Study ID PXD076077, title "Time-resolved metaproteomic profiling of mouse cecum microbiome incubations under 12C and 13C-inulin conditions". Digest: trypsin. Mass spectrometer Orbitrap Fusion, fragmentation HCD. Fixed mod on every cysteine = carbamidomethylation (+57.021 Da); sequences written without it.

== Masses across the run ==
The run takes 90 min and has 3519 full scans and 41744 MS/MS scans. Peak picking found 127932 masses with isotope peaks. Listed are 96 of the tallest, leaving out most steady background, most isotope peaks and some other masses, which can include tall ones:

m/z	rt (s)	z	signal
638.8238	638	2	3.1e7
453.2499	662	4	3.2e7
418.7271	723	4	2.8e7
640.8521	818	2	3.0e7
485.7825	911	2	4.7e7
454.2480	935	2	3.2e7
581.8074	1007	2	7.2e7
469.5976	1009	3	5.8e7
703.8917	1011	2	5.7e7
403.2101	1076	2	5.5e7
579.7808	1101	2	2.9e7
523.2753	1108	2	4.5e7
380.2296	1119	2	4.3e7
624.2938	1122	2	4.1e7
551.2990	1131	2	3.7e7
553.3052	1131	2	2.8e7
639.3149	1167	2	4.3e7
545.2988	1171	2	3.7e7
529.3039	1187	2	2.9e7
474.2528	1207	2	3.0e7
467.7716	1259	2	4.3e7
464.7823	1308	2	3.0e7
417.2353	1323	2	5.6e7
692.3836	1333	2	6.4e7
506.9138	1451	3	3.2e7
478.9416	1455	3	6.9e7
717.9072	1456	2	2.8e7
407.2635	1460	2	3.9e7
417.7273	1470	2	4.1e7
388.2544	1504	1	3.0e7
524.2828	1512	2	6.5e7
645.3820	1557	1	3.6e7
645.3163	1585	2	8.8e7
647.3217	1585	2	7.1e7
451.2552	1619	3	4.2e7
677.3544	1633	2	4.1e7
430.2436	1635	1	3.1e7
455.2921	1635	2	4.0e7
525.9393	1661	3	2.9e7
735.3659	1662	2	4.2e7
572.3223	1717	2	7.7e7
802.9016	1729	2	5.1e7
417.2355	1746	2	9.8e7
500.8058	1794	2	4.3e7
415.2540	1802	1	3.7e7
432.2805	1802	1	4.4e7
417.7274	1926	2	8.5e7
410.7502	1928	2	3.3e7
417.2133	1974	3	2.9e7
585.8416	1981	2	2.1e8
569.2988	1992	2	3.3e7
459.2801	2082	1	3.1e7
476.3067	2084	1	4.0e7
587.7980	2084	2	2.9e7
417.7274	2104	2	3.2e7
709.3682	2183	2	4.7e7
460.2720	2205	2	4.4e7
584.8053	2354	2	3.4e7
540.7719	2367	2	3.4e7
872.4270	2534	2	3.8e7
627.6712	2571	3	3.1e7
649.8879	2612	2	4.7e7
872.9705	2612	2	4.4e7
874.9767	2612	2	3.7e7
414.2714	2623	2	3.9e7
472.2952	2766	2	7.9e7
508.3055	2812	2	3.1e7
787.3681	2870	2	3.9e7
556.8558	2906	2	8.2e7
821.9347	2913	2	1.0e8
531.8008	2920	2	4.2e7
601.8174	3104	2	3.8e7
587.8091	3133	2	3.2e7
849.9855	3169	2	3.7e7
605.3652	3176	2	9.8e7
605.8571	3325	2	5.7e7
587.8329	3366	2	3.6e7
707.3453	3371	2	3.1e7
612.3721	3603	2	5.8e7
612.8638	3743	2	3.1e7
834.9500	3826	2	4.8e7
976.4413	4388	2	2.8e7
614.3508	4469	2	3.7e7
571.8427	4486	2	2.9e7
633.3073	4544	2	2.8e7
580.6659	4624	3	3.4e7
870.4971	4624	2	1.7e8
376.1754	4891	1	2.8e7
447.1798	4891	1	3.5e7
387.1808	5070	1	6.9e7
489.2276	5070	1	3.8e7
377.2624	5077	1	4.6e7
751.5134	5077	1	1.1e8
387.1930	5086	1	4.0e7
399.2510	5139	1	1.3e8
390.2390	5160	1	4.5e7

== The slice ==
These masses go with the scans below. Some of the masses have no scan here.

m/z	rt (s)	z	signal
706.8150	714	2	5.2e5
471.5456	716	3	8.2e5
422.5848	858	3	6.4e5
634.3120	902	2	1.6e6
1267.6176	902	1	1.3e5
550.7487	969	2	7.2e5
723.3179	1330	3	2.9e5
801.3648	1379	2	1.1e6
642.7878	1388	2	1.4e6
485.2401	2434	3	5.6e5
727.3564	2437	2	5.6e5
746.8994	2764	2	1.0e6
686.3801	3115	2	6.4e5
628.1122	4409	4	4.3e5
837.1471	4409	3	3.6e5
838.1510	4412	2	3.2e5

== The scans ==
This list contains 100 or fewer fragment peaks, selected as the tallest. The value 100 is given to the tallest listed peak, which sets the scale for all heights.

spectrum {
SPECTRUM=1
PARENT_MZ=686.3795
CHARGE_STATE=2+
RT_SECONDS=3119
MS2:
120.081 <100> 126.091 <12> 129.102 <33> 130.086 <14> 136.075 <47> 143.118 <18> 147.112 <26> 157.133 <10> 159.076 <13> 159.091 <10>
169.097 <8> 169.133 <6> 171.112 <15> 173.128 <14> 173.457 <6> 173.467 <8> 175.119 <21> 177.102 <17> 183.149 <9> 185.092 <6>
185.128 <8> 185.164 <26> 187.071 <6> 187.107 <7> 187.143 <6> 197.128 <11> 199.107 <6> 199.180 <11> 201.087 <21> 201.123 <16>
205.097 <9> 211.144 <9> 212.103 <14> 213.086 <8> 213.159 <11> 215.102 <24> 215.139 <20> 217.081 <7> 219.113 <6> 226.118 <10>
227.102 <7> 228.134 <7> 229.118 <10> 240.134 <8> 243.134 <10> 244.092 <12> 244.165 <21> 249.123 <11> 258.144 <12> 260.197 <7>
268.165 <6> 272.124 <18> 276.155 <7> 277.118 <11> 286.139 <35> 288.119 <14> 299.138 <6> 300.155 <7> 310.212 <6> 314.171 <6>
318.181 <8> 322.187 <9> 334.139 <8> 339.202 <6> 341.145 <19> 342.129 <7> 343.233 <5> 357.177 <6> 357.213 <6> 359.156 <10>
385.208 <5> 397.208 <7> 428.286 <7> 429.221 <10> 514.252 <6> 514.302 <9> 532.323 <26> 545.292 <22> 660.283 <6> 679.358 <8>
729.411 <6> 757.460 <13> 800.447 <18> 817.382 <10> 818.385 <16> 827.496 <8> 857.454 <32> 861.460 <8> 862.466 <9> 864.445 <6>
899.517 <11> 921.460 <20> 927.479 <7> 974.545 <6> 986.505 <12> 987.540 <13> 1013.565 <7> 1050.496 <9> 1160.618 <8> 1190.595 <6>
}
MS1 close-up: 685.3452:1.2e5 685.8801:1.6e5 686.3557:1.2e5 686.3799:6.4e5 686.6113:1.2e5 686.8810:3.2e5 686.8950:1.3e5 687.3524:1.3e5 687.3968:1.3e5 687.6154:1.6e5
Call: VDAVETPIGFVPK
Confidence: confident, 99%
What each peak is:
120.081,immonium F
129.102,y1-18
130.086,y1-17
147.112,y1
187.107,a2
215.102,b2
244.165,y2
258.144,a3
268.165,internal PIG
286.139,b3
300.155,internal AVE
318.181,internal IGF
343.233,y3
357.213,a4
385.208,b4
514.252,b5
514.302,internal PIGFV
757.460,y7
864.445,b9-18

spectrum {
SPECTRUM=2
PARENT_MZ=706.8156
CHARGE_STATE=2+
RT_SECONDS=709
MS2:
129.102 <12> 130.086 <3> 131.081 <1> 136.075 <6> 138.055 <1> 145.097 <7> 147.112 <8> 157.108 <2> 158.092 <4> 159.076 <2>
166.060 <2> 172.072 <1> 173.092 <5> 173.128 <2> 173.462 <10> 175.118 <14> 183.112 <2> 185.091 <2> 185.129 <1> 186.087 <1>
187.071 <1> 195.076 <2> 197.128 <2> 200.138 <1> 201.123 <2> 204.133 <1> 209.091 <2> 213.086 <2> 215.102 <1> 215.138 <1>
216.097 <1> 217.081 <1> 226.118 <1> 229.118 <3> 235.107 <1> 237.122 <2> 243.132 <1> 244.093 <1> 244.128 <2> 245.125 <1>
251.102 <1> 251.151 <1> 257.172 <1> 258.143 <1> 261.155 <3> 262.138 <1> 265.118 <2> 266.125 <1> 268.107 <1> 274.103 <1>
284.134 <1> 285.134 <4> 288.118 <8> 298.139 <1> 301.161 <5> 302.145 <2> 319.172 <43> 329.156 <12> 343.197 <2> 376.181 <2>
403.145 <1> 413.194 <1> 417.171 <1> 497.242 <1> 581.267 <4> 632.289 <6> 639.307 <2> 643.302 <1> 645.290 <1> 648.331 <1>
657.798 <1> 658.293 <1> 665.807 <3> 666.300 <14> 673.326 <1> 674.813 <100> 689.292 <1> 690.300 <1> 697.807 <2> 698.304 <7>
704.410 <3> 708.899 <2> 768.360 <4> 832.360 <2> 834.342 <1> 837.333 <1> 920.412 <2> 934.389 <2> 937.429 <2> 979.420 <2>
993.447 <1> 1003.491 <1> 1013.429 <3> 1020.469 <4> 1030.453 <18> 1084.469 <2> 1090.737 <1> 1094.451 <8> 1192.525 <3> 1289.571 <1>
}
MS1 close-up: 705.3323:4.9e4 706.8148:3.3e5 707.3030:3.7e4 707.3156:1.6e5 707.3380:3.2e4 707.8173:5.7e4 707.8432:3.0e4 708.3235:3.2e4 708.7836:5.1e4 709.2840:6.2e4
Call: RGDM[Oxidation]QVEFDGSR
Confidence: confident, 99%
What each peak is:
157.108,y1-18
158.092,y1-17
175.118,y1
245.125,y2-17
301.161,a3
302.145,y3-17
319.172,y3
329.156,b3
417.171,y4-17
581.267,y5
674.813,parent-64^2
697.807,parent-18^2
698.304,parent-17^2
768.360,b7-64
832.360,b7
920.412,y8-17
937.429,y8
979.420,b8
1020.469,y9-64
1030.453,b9-64
1084.469,y9
1094.451,b9
1192.525,y11-64

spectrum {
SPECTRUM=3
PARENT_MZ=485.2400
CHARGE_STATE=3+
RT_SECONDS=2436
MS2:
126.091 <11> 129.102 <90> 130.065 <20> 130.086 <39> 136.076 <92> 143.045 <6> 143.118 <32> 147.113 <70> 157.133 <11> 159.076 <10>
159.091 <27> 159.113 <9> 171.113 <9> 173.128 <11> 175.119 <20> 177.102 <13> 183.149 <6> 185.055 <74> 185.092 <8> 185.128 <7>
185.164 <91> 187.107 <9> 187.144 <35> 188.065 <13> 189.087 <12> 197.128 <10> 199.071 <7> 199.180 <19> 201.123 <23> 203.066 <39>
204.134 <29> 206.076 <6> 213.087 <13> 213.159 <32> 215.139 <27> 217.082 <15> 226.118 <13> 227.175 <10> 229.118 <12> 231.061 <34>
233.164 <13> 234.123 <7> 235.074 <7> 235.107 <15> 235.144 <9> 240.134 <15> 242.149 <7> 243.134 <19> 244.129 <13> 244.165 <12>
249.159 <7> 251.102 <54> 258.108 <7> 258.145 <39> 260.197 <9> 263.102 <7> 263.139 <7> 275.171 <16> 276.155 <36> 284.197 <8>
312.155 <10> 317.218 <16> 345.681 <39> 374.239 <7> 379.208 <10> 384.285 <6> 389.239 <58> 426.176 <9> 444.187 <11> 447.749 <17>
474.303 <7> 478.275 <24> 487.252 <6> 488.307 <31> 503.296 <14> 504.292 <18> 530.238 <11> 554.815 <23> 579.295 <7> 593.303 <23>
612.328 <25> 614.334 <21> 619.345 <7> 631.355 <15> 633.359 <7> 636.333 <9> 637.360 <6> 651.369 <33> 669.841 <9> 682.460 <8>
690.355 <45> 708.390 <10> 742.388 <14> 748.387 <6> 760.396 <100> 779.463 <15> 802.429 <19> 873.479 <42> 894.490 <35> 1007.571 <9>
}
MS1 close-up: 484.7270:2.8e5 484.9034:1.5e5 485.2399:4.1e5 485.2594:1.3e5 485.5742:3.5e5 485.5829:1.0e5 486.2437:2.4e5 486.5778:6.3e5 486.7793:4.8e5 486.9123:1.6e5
Call: DDDTLDKYVLEK
Confidence: confident, 99%
What each peak is:
129.102,y1-18
130.086,y1-17
136.076,immonium Y
147.113,y1
203.066,a2
231.061,b2
258.145,y2-18
276.155,y2
389.239,y3
447.749,y7^2
488.307,y4
504.292,y8^2
554.815,y9^2
612.328,y10^2
633.359,y5-18
651.369,y5
669.841,y11^2
779.463,y6
894.490,y7
1007.571,y8

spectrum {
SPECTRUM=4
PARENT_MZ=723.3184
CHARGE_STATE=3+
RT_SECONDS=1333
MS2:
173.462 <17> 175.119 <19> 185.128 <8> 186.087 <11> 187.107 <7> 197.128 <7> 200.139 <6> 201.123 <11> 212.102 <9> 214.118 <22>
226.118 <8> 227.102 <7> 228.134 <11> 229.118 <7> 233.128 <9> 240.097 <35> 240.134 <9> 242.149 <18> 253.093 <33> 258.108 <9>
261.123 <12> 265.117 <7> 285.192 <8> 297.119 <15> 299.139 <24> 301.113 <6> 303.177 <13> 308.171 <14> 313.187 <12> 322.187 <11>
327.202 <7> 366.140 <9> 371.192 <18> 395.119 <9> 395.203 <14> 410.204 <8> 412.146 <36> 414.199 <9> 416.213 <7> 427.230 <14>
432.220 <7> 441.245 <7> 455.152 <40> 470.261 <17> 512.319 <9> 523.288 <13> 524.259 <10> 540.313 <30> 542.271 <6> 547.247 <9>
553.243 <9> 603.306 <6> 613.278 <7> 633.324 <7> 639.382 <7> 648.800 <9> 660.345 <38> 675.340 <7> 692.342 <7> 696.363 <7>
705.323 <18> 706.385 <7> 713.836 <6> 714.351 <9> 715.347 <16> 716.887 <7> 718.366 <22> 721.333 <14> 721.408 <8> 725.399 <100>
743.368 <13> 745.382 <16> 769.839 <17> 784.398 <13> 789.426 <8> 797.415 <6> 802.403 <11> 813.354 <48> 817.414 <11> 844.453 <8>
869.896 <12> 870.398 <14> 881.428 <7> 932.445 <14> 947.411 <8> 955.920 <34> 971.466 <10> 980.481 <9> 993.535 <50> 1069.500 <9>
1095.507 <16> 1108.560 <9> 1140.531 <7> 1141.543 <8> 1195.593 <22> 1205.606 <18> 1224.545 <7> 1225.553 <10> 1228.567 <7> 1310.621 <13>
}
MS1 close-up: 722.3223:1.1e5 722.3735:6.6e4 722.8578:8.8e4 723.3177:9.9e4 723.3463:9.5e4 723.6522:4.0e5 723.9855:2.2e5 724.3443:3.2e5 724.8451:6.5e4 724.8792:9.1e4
Call: EQGDLSENAEYDAAKDEQR
Confidence: confident, 99%
What each peak is:
175.119,y1
240.097,b2-18
258.108,b2
297.119,b3-18
301.113,internal QGD
303.177,y2
412.146,b4-18
414.199,internal QGDL
432.220,y3
547.247,y4
675.340,y5
705.323,y12^2
769.839,y13^2
813.354,y14^2
817.414,y7
869.896,y15^2
870.398,y15^2 13C
932.445,y8
947.411,y17-17^2
955.920,y17^2
1095.507,y9
1224.545,y10
1225.553,y10 13C

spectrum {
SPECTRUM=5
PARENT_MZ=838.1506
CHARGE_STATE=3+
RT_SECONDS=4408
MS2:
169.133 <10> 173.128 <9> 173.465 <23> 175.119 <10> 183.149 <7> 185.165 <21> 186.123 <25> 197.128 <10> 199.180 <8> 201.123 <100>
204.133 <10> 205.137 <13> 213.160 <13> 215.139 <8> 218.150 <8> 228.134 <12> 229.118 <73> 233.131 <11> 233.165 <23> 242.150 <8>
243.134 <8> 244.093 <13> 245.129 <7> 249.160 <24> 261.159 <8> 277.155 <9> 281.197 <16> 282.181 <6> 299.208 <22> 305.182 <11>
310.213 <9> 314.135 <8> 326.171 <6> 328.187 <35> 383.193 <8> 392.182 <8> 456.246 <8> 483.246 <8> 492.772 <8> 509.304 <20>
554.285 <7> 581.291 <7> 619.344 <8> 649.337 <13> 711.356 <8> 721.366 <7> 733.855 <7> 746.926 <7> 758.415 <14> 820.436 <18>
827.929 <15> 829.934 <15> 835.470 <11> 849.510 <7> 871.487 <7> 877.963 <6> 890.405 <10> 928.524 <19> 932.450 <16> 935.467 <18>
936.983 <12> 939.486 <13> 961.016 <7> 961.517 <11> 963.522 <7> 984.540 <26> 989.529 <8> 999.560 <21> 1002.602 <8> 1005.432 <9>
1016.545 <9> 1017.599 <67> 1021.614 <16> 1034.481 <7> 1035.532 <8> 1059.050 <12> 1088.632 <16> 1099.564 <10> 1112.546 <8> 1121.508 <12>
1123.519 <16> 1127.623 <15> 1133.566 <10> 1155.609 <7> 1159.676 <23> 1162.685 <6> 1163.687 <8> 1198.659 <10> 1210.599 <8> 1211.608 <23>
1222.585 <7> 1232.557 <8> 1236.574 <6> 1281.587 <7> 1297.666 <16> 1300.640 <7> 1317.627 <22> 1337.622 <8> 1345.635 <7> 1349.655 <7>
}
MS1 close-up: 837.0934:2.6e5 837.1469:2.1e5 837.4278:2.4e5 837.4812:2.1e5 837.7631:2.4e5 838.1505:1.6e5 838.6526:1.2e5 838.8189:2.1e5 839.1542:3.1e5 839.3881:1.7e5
Call: GKLPDPSKVESVIAAPAVDLYVLK selected as M+3
Confidence: fairly confident, 90%
What each peak is:
186.123,b2
281.197,b3-18
282.181,b3-17
299.208,b3
509.304,y9^2
619.344,b12^2
746.926,b15^2
835.470,y16-17^2
849.510,y7
1017.599,y9
1088.632,y10
1159.676,y11

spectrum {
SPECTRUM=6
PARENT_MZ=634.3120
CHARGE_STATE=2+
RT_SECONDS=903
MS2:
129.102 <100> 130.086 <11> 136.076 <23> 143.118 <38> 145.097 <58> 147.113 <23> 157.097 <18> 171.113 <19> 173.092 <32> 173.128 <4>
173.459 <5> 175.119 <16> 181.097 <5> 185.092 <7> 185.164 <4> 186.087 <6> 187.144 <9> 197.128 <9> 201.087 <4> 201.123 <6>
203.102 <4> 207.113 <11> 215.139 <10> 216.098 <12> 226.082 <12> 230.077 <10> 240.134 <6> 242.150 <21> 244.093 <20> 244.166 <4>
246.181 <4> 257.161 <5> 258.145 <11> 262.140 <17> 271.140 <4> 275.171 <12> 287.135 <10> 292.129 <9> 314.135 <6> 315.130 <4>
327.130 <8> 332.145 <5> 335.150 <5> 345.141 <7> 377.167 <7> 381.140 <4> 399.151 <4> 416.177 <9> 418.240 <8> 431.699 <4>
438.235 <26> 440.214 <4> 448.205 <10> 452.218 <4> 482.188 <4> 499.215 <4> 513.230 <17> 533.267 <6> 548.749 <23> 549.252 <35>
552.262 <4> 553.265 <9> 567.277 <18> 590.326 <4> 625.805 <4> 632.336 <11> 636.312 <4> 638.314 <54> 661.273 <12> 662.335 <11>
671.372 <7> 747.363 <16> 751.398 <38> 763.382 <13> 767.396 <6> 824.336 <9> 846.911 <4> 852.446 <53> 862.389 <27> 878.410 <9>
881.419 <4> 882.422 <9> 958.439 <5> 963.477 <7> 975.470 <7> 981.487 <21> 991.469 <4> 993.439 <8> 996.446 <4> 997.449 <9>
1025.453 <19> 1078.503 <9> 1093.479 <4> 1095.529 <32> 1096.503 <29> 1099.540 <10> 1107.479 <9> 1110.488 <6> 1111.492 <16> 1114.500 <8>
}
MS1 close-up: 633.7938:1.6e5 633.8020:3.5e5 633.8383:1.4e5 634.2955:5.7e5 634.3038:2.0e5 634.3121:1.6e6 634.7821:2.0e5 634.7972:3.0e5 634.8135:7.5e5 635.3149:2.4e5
Call: TANETIAEYQK
Confidence: confident, 99%
What each peak is:
129.102,y1-18
130.086,y1-17
136.076,immonium Y
145.097,a2
147.113,y1
173.092,b2
257.161,y2-18
258.145,y2-17
275.171,y2
287.135,b3
315.130,internal ANE
327.130,internal NET-18
345.141,internal NET
399.151,b4-17
416.177,b4
438.235,y3
499.215,b5-18
567.277,y4
638.314,y5
751.398,y6
852.446,y7
963.477,y8-18
981.487,y8
1078.503,y9-17
1095.529,y9

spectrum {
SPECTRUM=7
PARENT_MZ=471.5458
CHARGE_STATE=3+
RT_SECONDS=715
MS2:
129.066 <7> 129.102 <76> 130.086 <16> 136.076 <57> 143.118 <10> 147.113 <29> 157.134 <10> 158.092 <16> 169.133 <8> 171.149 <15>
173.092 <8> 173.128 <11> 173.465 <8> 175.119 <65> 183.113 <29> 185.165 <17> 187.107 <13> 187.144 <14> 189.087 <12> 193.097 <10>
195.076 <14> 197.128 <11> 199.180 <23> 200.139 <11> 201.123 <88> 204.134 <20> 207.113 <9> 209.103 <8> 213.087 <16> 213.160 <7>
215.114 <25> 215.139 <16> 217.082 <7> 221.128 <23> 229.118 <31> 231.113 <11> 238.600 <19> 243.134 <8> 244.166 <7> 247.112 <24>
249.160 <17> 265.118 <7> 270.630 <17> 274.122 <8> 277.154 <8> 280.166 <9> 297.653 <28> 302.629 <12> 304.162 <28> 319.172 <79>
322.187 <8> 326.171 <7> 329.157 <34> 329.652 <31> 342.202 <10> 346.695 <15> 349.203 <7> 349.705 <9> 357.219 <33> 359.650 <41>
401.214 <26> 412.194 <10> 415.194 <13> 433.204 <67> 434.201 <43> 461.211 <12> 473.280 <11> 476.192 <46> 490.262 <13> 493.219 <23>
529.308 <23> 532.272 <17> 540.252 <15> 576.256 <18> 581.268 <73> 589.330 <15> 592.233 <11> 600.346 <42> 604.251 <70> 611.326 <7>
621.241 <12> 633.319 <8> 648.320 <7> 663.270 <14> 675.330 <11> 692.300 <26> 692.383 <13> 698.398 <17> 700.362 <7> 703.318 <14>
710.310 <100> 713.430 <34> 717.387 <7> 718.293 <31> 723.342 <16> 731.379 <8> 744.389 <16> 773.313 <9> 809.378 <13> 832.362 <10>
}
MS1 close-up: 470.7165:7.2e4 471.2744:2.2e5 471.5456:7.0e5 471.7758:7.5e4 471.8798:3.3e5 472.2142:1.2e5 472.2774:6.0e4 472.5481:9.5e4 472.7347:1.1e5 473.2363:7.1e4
Same neutral mass as scan 2, at another charge and at about the same time. Shared peaks include that scan's b3, b7, y1, y3 and y5.
Call: RGDM[Oxidation]QVEFDGSR
Confidence: confident, 99%
What each peak is:
158.092,y1-17
175.119,y1
238.600,b4^2
302.629,b5^2
319.172,y3
329.157,b3
412.194,b4-64
434.201,y4
476.192,b4
540.252,b5-64
576.256,a5
581.268,y5
604.251,b5
692.300,y6-18
703.318,b6
710.310,y6
809.378,y7
832.362,b7

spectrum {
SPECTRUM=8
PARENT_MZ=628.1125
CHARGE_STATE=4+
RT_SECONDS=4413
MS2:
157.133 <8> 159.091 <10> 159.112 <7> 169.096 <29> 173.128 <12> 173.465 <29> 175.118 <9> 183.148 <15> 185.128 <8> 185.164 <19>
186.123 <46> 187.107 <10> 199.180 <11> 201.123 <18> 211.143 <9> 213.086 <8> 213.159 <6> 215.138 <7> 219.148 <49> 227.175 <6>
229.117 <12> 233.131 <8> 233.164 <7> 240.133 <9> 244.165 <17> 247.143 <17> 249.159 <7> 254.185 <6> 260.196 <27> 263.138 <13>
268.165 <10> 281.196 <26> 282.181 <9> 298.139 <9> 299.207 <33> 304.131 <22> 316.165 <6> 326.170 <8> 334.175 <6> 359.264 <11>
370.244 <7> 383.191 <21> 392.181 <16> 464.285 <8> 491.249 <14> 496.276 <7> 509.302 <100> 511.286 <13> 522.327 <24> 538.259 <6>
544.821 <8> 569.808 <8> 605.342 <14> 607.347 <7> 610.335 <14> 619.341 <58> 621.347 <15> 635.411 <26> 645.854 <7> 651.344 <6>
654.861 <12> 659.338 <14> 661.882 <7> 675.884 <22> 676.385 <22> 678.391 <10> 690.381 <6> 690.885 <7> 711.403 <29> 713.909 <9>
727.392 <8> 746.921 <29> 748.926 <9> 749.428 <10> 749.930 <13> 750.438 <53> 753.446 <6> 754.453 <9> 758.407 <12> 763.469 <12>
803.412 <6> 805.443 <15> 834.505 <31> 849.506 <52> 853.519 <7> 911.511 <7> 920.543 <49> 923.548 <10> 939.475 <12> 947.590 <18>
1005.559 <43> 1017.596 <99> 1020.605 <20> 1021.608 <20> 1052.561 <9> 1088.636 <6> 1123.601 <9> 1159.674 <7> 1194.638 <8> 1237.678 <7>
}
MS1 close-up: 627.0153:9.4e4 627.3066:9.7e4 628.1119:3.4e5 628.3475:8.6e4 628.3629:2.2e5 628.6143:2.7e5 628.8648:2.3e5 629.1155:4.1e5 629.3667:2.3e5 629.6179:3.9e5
Call: GKLPDPSKVESVIAAPAVDLYVLK
Confidence: confident, 99%
What each peak is:
157.133,internal IA-28
159.112,internal SV-28
169.096,b2-17
183.148,internal LP-28
185.128,internal IA
185.164,internal VI-28
186.123,b2
187.107,internal SV
201.123,internal VE-28
211.143,internal LP
213.086,internal PD
213.159,internal VI
229.117,internal VE
240.133,internal AAP
247.143,b5-18^2
260.196,y2
263.138,internal YV
268.165,internal PAV
281.196,b3-18
282.181,b3-17
299.207,b3
326.170,internal LPD
359.264,y3
383.191,internal PAVD
392.181,internal DLY
491.249,internal VDLY
496.276,internal PAVDL
509.302,y9^2
511.286,b5
522.327,y4
544.821,y10^2
569.808,b11^2
610.335,b12-18^2
619.341,b12^2
635.411,y5
659.338,internal PAVDLY
675.884,b13^2
676.385,b13^2 13C
711.403,b14^2
746.921,b15^2
750.438,y6
849.506,y7
920.543,y8
1017.596,y9
1088.636,y10
1159.674,y11
1237.678,b12

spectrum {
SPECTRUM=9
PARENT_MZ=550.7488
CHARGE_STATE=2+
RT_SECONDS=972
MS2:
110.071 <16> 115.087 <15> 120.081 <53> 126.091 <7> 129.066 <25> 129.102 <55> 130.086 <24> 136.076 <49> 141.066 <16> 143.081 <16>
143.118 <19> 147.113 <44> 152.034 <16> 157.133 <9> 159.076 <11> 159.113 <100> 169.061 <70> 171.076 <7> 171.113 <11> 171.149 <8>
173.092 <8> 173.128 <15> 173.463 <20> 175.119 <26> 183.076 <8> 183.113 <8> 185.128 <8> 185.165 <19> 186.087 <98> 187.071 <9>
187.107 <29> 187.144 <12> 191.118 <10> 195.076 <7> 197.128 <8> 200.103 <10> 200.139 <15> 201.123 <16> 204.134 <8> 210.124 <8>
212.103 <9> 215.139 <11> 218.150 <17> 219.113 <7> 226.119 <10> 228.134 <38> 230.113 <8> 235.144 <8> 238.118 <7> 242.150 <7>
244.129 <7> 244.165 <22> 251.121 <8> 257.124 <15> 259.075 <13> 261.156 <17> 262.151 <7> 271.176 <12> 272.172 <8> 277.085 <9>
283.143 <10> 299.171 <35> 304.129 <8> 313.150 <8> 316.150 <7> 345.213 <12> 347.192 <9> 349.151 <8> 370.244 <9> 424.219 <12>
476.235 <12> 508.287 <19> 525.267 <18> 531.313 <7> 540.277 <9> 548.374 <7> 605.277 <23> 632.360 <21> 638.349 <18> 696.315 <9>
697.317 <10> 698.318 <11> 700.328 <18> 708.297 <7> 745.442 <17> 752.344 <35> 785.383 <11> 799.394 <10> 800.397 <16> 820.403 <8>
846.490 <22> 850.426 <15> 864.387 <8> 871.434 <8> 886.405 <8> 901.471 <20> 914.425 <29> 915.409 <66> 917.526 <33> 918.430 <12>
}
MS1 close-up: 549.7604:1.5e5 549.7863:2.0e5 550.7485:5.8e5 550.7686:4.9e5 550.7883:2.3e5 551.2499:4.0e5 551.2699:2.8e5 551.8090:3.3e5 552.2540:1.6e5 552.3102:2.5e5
Call: GQYFEEEAK
Confidence: confident, 99%
What each peak is:
120.081,immonium F
129.102,y1-18
130.086,y1-17
136.076,immonium Y
147.113,y1
169.061,b2-17
186.087,b2
200.139,y2-18
201.123,y2-17
218.150,y2
347.192,y3
349.151,b3
476.235,y4
605.277,y5
752.344,y6
915.409,y7
Looks chimeric with: SVEM[Oxidation]LTYNK, 2+, precursor 550.77. Ions: b2 187.107, y2 261.156, b3 316.150, y3 424.219, y4 525.267, y5 638.349, y6 785.383, y7 914.425

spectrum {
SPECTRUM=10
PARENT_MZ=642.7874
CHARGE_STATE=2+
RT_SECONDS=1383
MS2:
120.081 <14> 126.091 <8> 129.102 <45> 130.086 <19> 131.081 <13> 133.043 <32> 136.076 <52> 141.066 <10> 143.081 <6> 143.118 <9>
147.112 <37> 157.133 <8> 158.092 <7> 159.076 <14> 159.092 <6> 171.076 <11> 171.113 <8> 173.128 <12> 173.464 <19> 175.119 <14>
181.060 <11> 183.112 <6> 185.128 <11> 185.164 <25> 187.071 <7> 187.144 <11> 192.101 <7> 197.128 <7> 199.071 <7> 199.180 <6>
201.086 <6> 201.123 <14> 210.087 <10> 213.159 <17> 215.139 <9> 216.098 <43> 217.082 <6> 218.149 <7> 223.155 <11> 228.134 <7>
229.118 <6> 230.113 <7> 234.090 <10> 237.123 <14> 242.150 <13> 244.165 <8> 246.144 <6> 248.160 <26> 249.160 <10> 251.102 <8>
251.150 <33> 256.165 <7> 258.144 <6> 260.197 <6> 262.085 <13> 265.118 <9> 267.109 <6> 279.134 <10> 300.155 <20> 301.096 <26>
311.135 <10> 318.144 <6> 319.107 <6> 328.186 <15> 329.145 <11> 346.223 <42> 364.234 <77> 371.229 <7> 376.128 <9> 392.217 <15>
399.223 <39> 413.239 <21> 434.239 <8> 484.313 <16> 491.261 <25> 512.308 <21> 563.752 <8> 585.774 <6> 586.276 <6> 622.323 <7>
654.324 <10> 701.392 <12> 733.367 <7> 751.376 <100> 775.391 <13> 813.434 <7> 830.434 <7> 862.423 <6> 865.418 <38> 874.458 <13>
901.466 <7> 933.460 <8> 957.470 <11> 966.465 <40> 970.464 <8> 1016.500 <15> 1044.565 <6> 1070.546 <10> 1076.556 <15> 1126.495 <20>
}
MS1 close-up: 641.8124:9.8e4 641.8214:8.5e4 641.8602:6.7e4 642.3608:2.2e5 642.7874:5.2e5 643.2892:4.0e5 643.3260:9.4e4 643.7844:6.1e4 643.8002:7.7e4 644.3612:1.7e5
Call: GTCTNPYGWTK
Confidence: confident, 99%
What each peak is:
129.102,y1-18
130.086,y1-17
131.081,a2
133.043,immonium C(cam)
136.076,immonium Y
141.066,b2-18
147.112,y1
159.076,b2
159.092,immonium W
248.160,y2
301.096,b3-18
318.144,internal PYG
319.107,b3
376.128,internal CTN
434.239,y3
491.261,y4
563.752,y9^2
654.324,y5
733.367,y6-18
751.376,y6
865.418,y7
966.465,y8
1126.495,y9

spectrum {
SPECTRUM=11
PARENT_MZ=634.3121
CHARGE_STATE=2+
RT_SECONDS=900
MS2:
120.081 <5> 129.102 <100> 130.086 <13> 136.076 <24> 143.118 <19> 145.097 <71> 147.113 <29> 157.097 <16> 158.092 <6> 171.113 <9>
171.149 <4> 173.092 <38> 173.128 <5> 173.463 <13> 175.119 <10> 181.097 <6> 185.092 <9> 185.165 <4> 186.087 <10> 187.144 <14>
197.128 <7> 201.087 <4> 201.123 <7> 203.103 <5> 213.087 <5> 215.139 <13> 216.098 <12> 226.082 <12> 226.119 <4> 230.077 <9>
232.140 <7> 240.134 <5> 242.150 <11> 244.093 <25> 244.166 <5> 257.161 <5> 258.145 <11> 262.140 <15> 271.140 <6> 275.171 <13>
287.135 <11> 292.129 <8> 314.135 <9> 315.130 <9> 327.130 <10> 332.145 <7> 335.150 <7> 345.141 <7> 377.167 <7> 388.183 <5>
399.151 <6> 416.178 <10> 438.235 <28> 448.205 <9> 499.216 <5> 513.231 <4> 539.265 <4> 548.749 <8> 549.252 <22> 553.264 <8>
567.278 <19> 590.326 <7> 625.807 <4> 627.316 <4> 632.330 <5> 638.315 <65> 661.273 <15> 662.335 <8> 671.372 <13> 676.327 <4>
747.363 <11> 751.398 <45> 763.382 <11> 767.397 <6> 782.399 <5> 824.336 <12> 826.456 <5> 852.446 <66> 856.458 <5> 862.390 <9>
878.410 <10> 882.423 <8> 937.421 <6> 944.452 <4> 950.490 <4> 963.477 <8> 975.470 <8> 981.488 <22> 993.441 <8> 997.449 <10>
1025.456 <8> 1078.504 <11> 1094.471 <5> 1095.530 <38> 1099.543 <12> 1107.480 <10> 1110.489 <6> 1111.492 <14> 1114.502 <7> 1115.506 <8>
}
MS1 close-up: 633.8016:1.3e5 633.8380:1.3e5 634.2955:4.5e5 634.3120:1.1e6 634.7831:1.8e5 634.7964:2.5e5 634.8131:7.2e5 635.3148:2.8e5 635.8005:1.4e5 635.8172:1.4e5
Same precursor as scan 6 and at about the same time. The peaks in common include that scan's y2, y3, y4, y5, y6, y7, y8 and y9.
Call: TANETIAEYQK
Confidence: confident, 99%
What each peak is:
129.102,y1-18
130.086,y1-17
136.076,immonium Y
145.097,a2
147.113,y1
158.092,internal AN-28
173.092,b2
186.087,internal AN
187.144,internal TI-28
197.128,internal TI-18
201.087,internal AE
215.139,internal TI
216.098,internal NE-28
226.082,internal NE-18
244.093,internal NE
257.161,y2-18
258.145,y2-17
275.171,y2
287.135,b3
292.129,internal YQ
315.130,internal ANE
327.130,internal NET-18
345.141,internal NET
388.183,a4
399.151,b4-17
416.178,b4
438.235,y3
499.216,b5-18
539.265,y9-18^2
567.278,y4
638.315,y5
751.398,y6
852.446,y7
963.477,y8-18
981.488,y8
1078.504,y9-17
1095.530,y9

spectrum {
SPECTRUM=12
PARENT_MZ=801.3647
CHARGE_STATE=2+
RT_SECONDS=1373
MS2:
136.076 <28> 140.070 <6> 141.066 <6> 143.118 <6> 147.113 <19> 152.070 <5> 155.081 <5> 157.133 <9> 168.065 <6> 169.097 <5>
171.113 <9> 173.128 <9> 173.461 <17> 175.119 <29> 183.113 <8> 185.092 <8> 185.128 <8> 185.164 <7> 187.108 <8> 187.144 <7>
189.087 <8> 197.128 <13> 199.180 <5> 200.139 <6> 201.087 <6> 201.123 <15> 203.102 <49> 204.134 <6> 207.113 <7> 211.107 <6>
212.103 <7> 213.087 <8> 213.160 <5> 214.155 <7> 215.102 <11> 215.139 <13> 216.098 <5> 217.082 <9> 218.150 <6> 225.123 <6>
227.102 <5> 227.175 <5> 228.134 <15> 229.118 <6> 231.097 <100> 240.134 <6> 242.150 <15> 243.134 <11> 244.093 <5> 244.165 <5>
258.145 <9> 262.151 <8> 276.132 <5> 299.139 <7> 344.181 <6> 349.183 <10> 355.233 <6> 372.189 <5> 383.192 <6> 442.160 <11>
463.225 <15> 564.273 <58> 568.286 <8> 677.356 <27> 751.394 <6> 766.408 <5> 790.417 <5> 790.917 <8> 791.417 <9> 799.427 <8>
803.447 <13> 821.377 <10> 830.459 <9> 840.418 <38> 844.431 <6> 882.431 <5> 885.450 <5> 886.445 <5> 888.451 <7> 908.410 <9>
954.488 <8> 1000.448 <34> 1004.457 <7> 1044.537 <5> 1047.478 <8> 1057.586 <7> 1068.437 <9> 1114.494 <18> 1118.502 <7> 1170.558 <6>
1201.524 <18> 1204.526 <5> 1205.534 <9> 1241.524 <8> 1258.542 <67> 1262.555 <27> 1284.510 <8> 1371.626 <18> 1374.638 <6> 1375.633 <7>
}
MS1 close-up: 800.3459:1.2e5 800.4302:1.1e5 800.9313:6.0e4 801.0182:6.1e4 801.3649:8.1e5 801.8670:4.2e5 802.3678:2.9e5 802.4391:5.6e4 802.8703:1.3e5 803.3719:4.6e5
Call: TEIGSNCYITNSSR
Confidence: confident, 99%
What each peak is:
136.076,immonium Y
143.118,internal IG-28
171.113,internal IG
175.119,y1
187.144,internal IT-28
197.128,internal IT-18
203.102,a2
213.087,b2-18
215.139,internal IT
216.098,internal TN
225.123,internal EI-18
231.097,b2
240.134,internal IGS-18
243.134,internal EI
258.145,internal IGS
262.151,y2
344.181,b3
349.183,y3
372.189,internal IGSN
383.192,b4-18
463.225,y4
564.273,y5
677.356,y6
840.418,y7
1000.448,y8
1114.494,y9
1201.524,y10
1241.524,y11-17
1258.542,y11
1371.626,y12

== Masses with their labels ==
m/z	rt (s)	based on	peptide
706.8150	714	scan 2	RGDM[Oxidation]QVEFDGSR
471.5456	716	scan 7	RGDM[Oxidation]QVEFDGSR
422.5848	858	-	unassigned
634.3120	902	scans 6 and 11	TANETIAEYQK
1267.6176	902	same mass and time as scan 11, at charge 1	TANETIAEYQK
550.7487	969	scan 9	GQYFEEEAK
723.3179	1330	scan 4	EQGDLSENAEYDAAKDEQR
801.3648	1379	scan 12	TEIGSNCYITNSSR
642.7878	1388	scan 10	GTCTNPYGWTK
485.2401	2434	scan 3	DDDTLDKYVLEK
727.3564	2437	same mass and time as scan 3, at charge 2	DDDTLDKYVLEK
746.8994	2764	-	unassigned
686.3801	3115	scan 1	VDAVETPIGFVPK
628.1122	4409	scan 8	GKLPDPSKVESVIAAPAVDLYVLK
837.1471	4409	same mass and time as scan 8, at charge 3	GKLPDPSKVESVIAAPAVDLYVLK
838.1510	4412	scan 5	GKLPDPSKVESVIAAPAVDLYVLK selected as M+3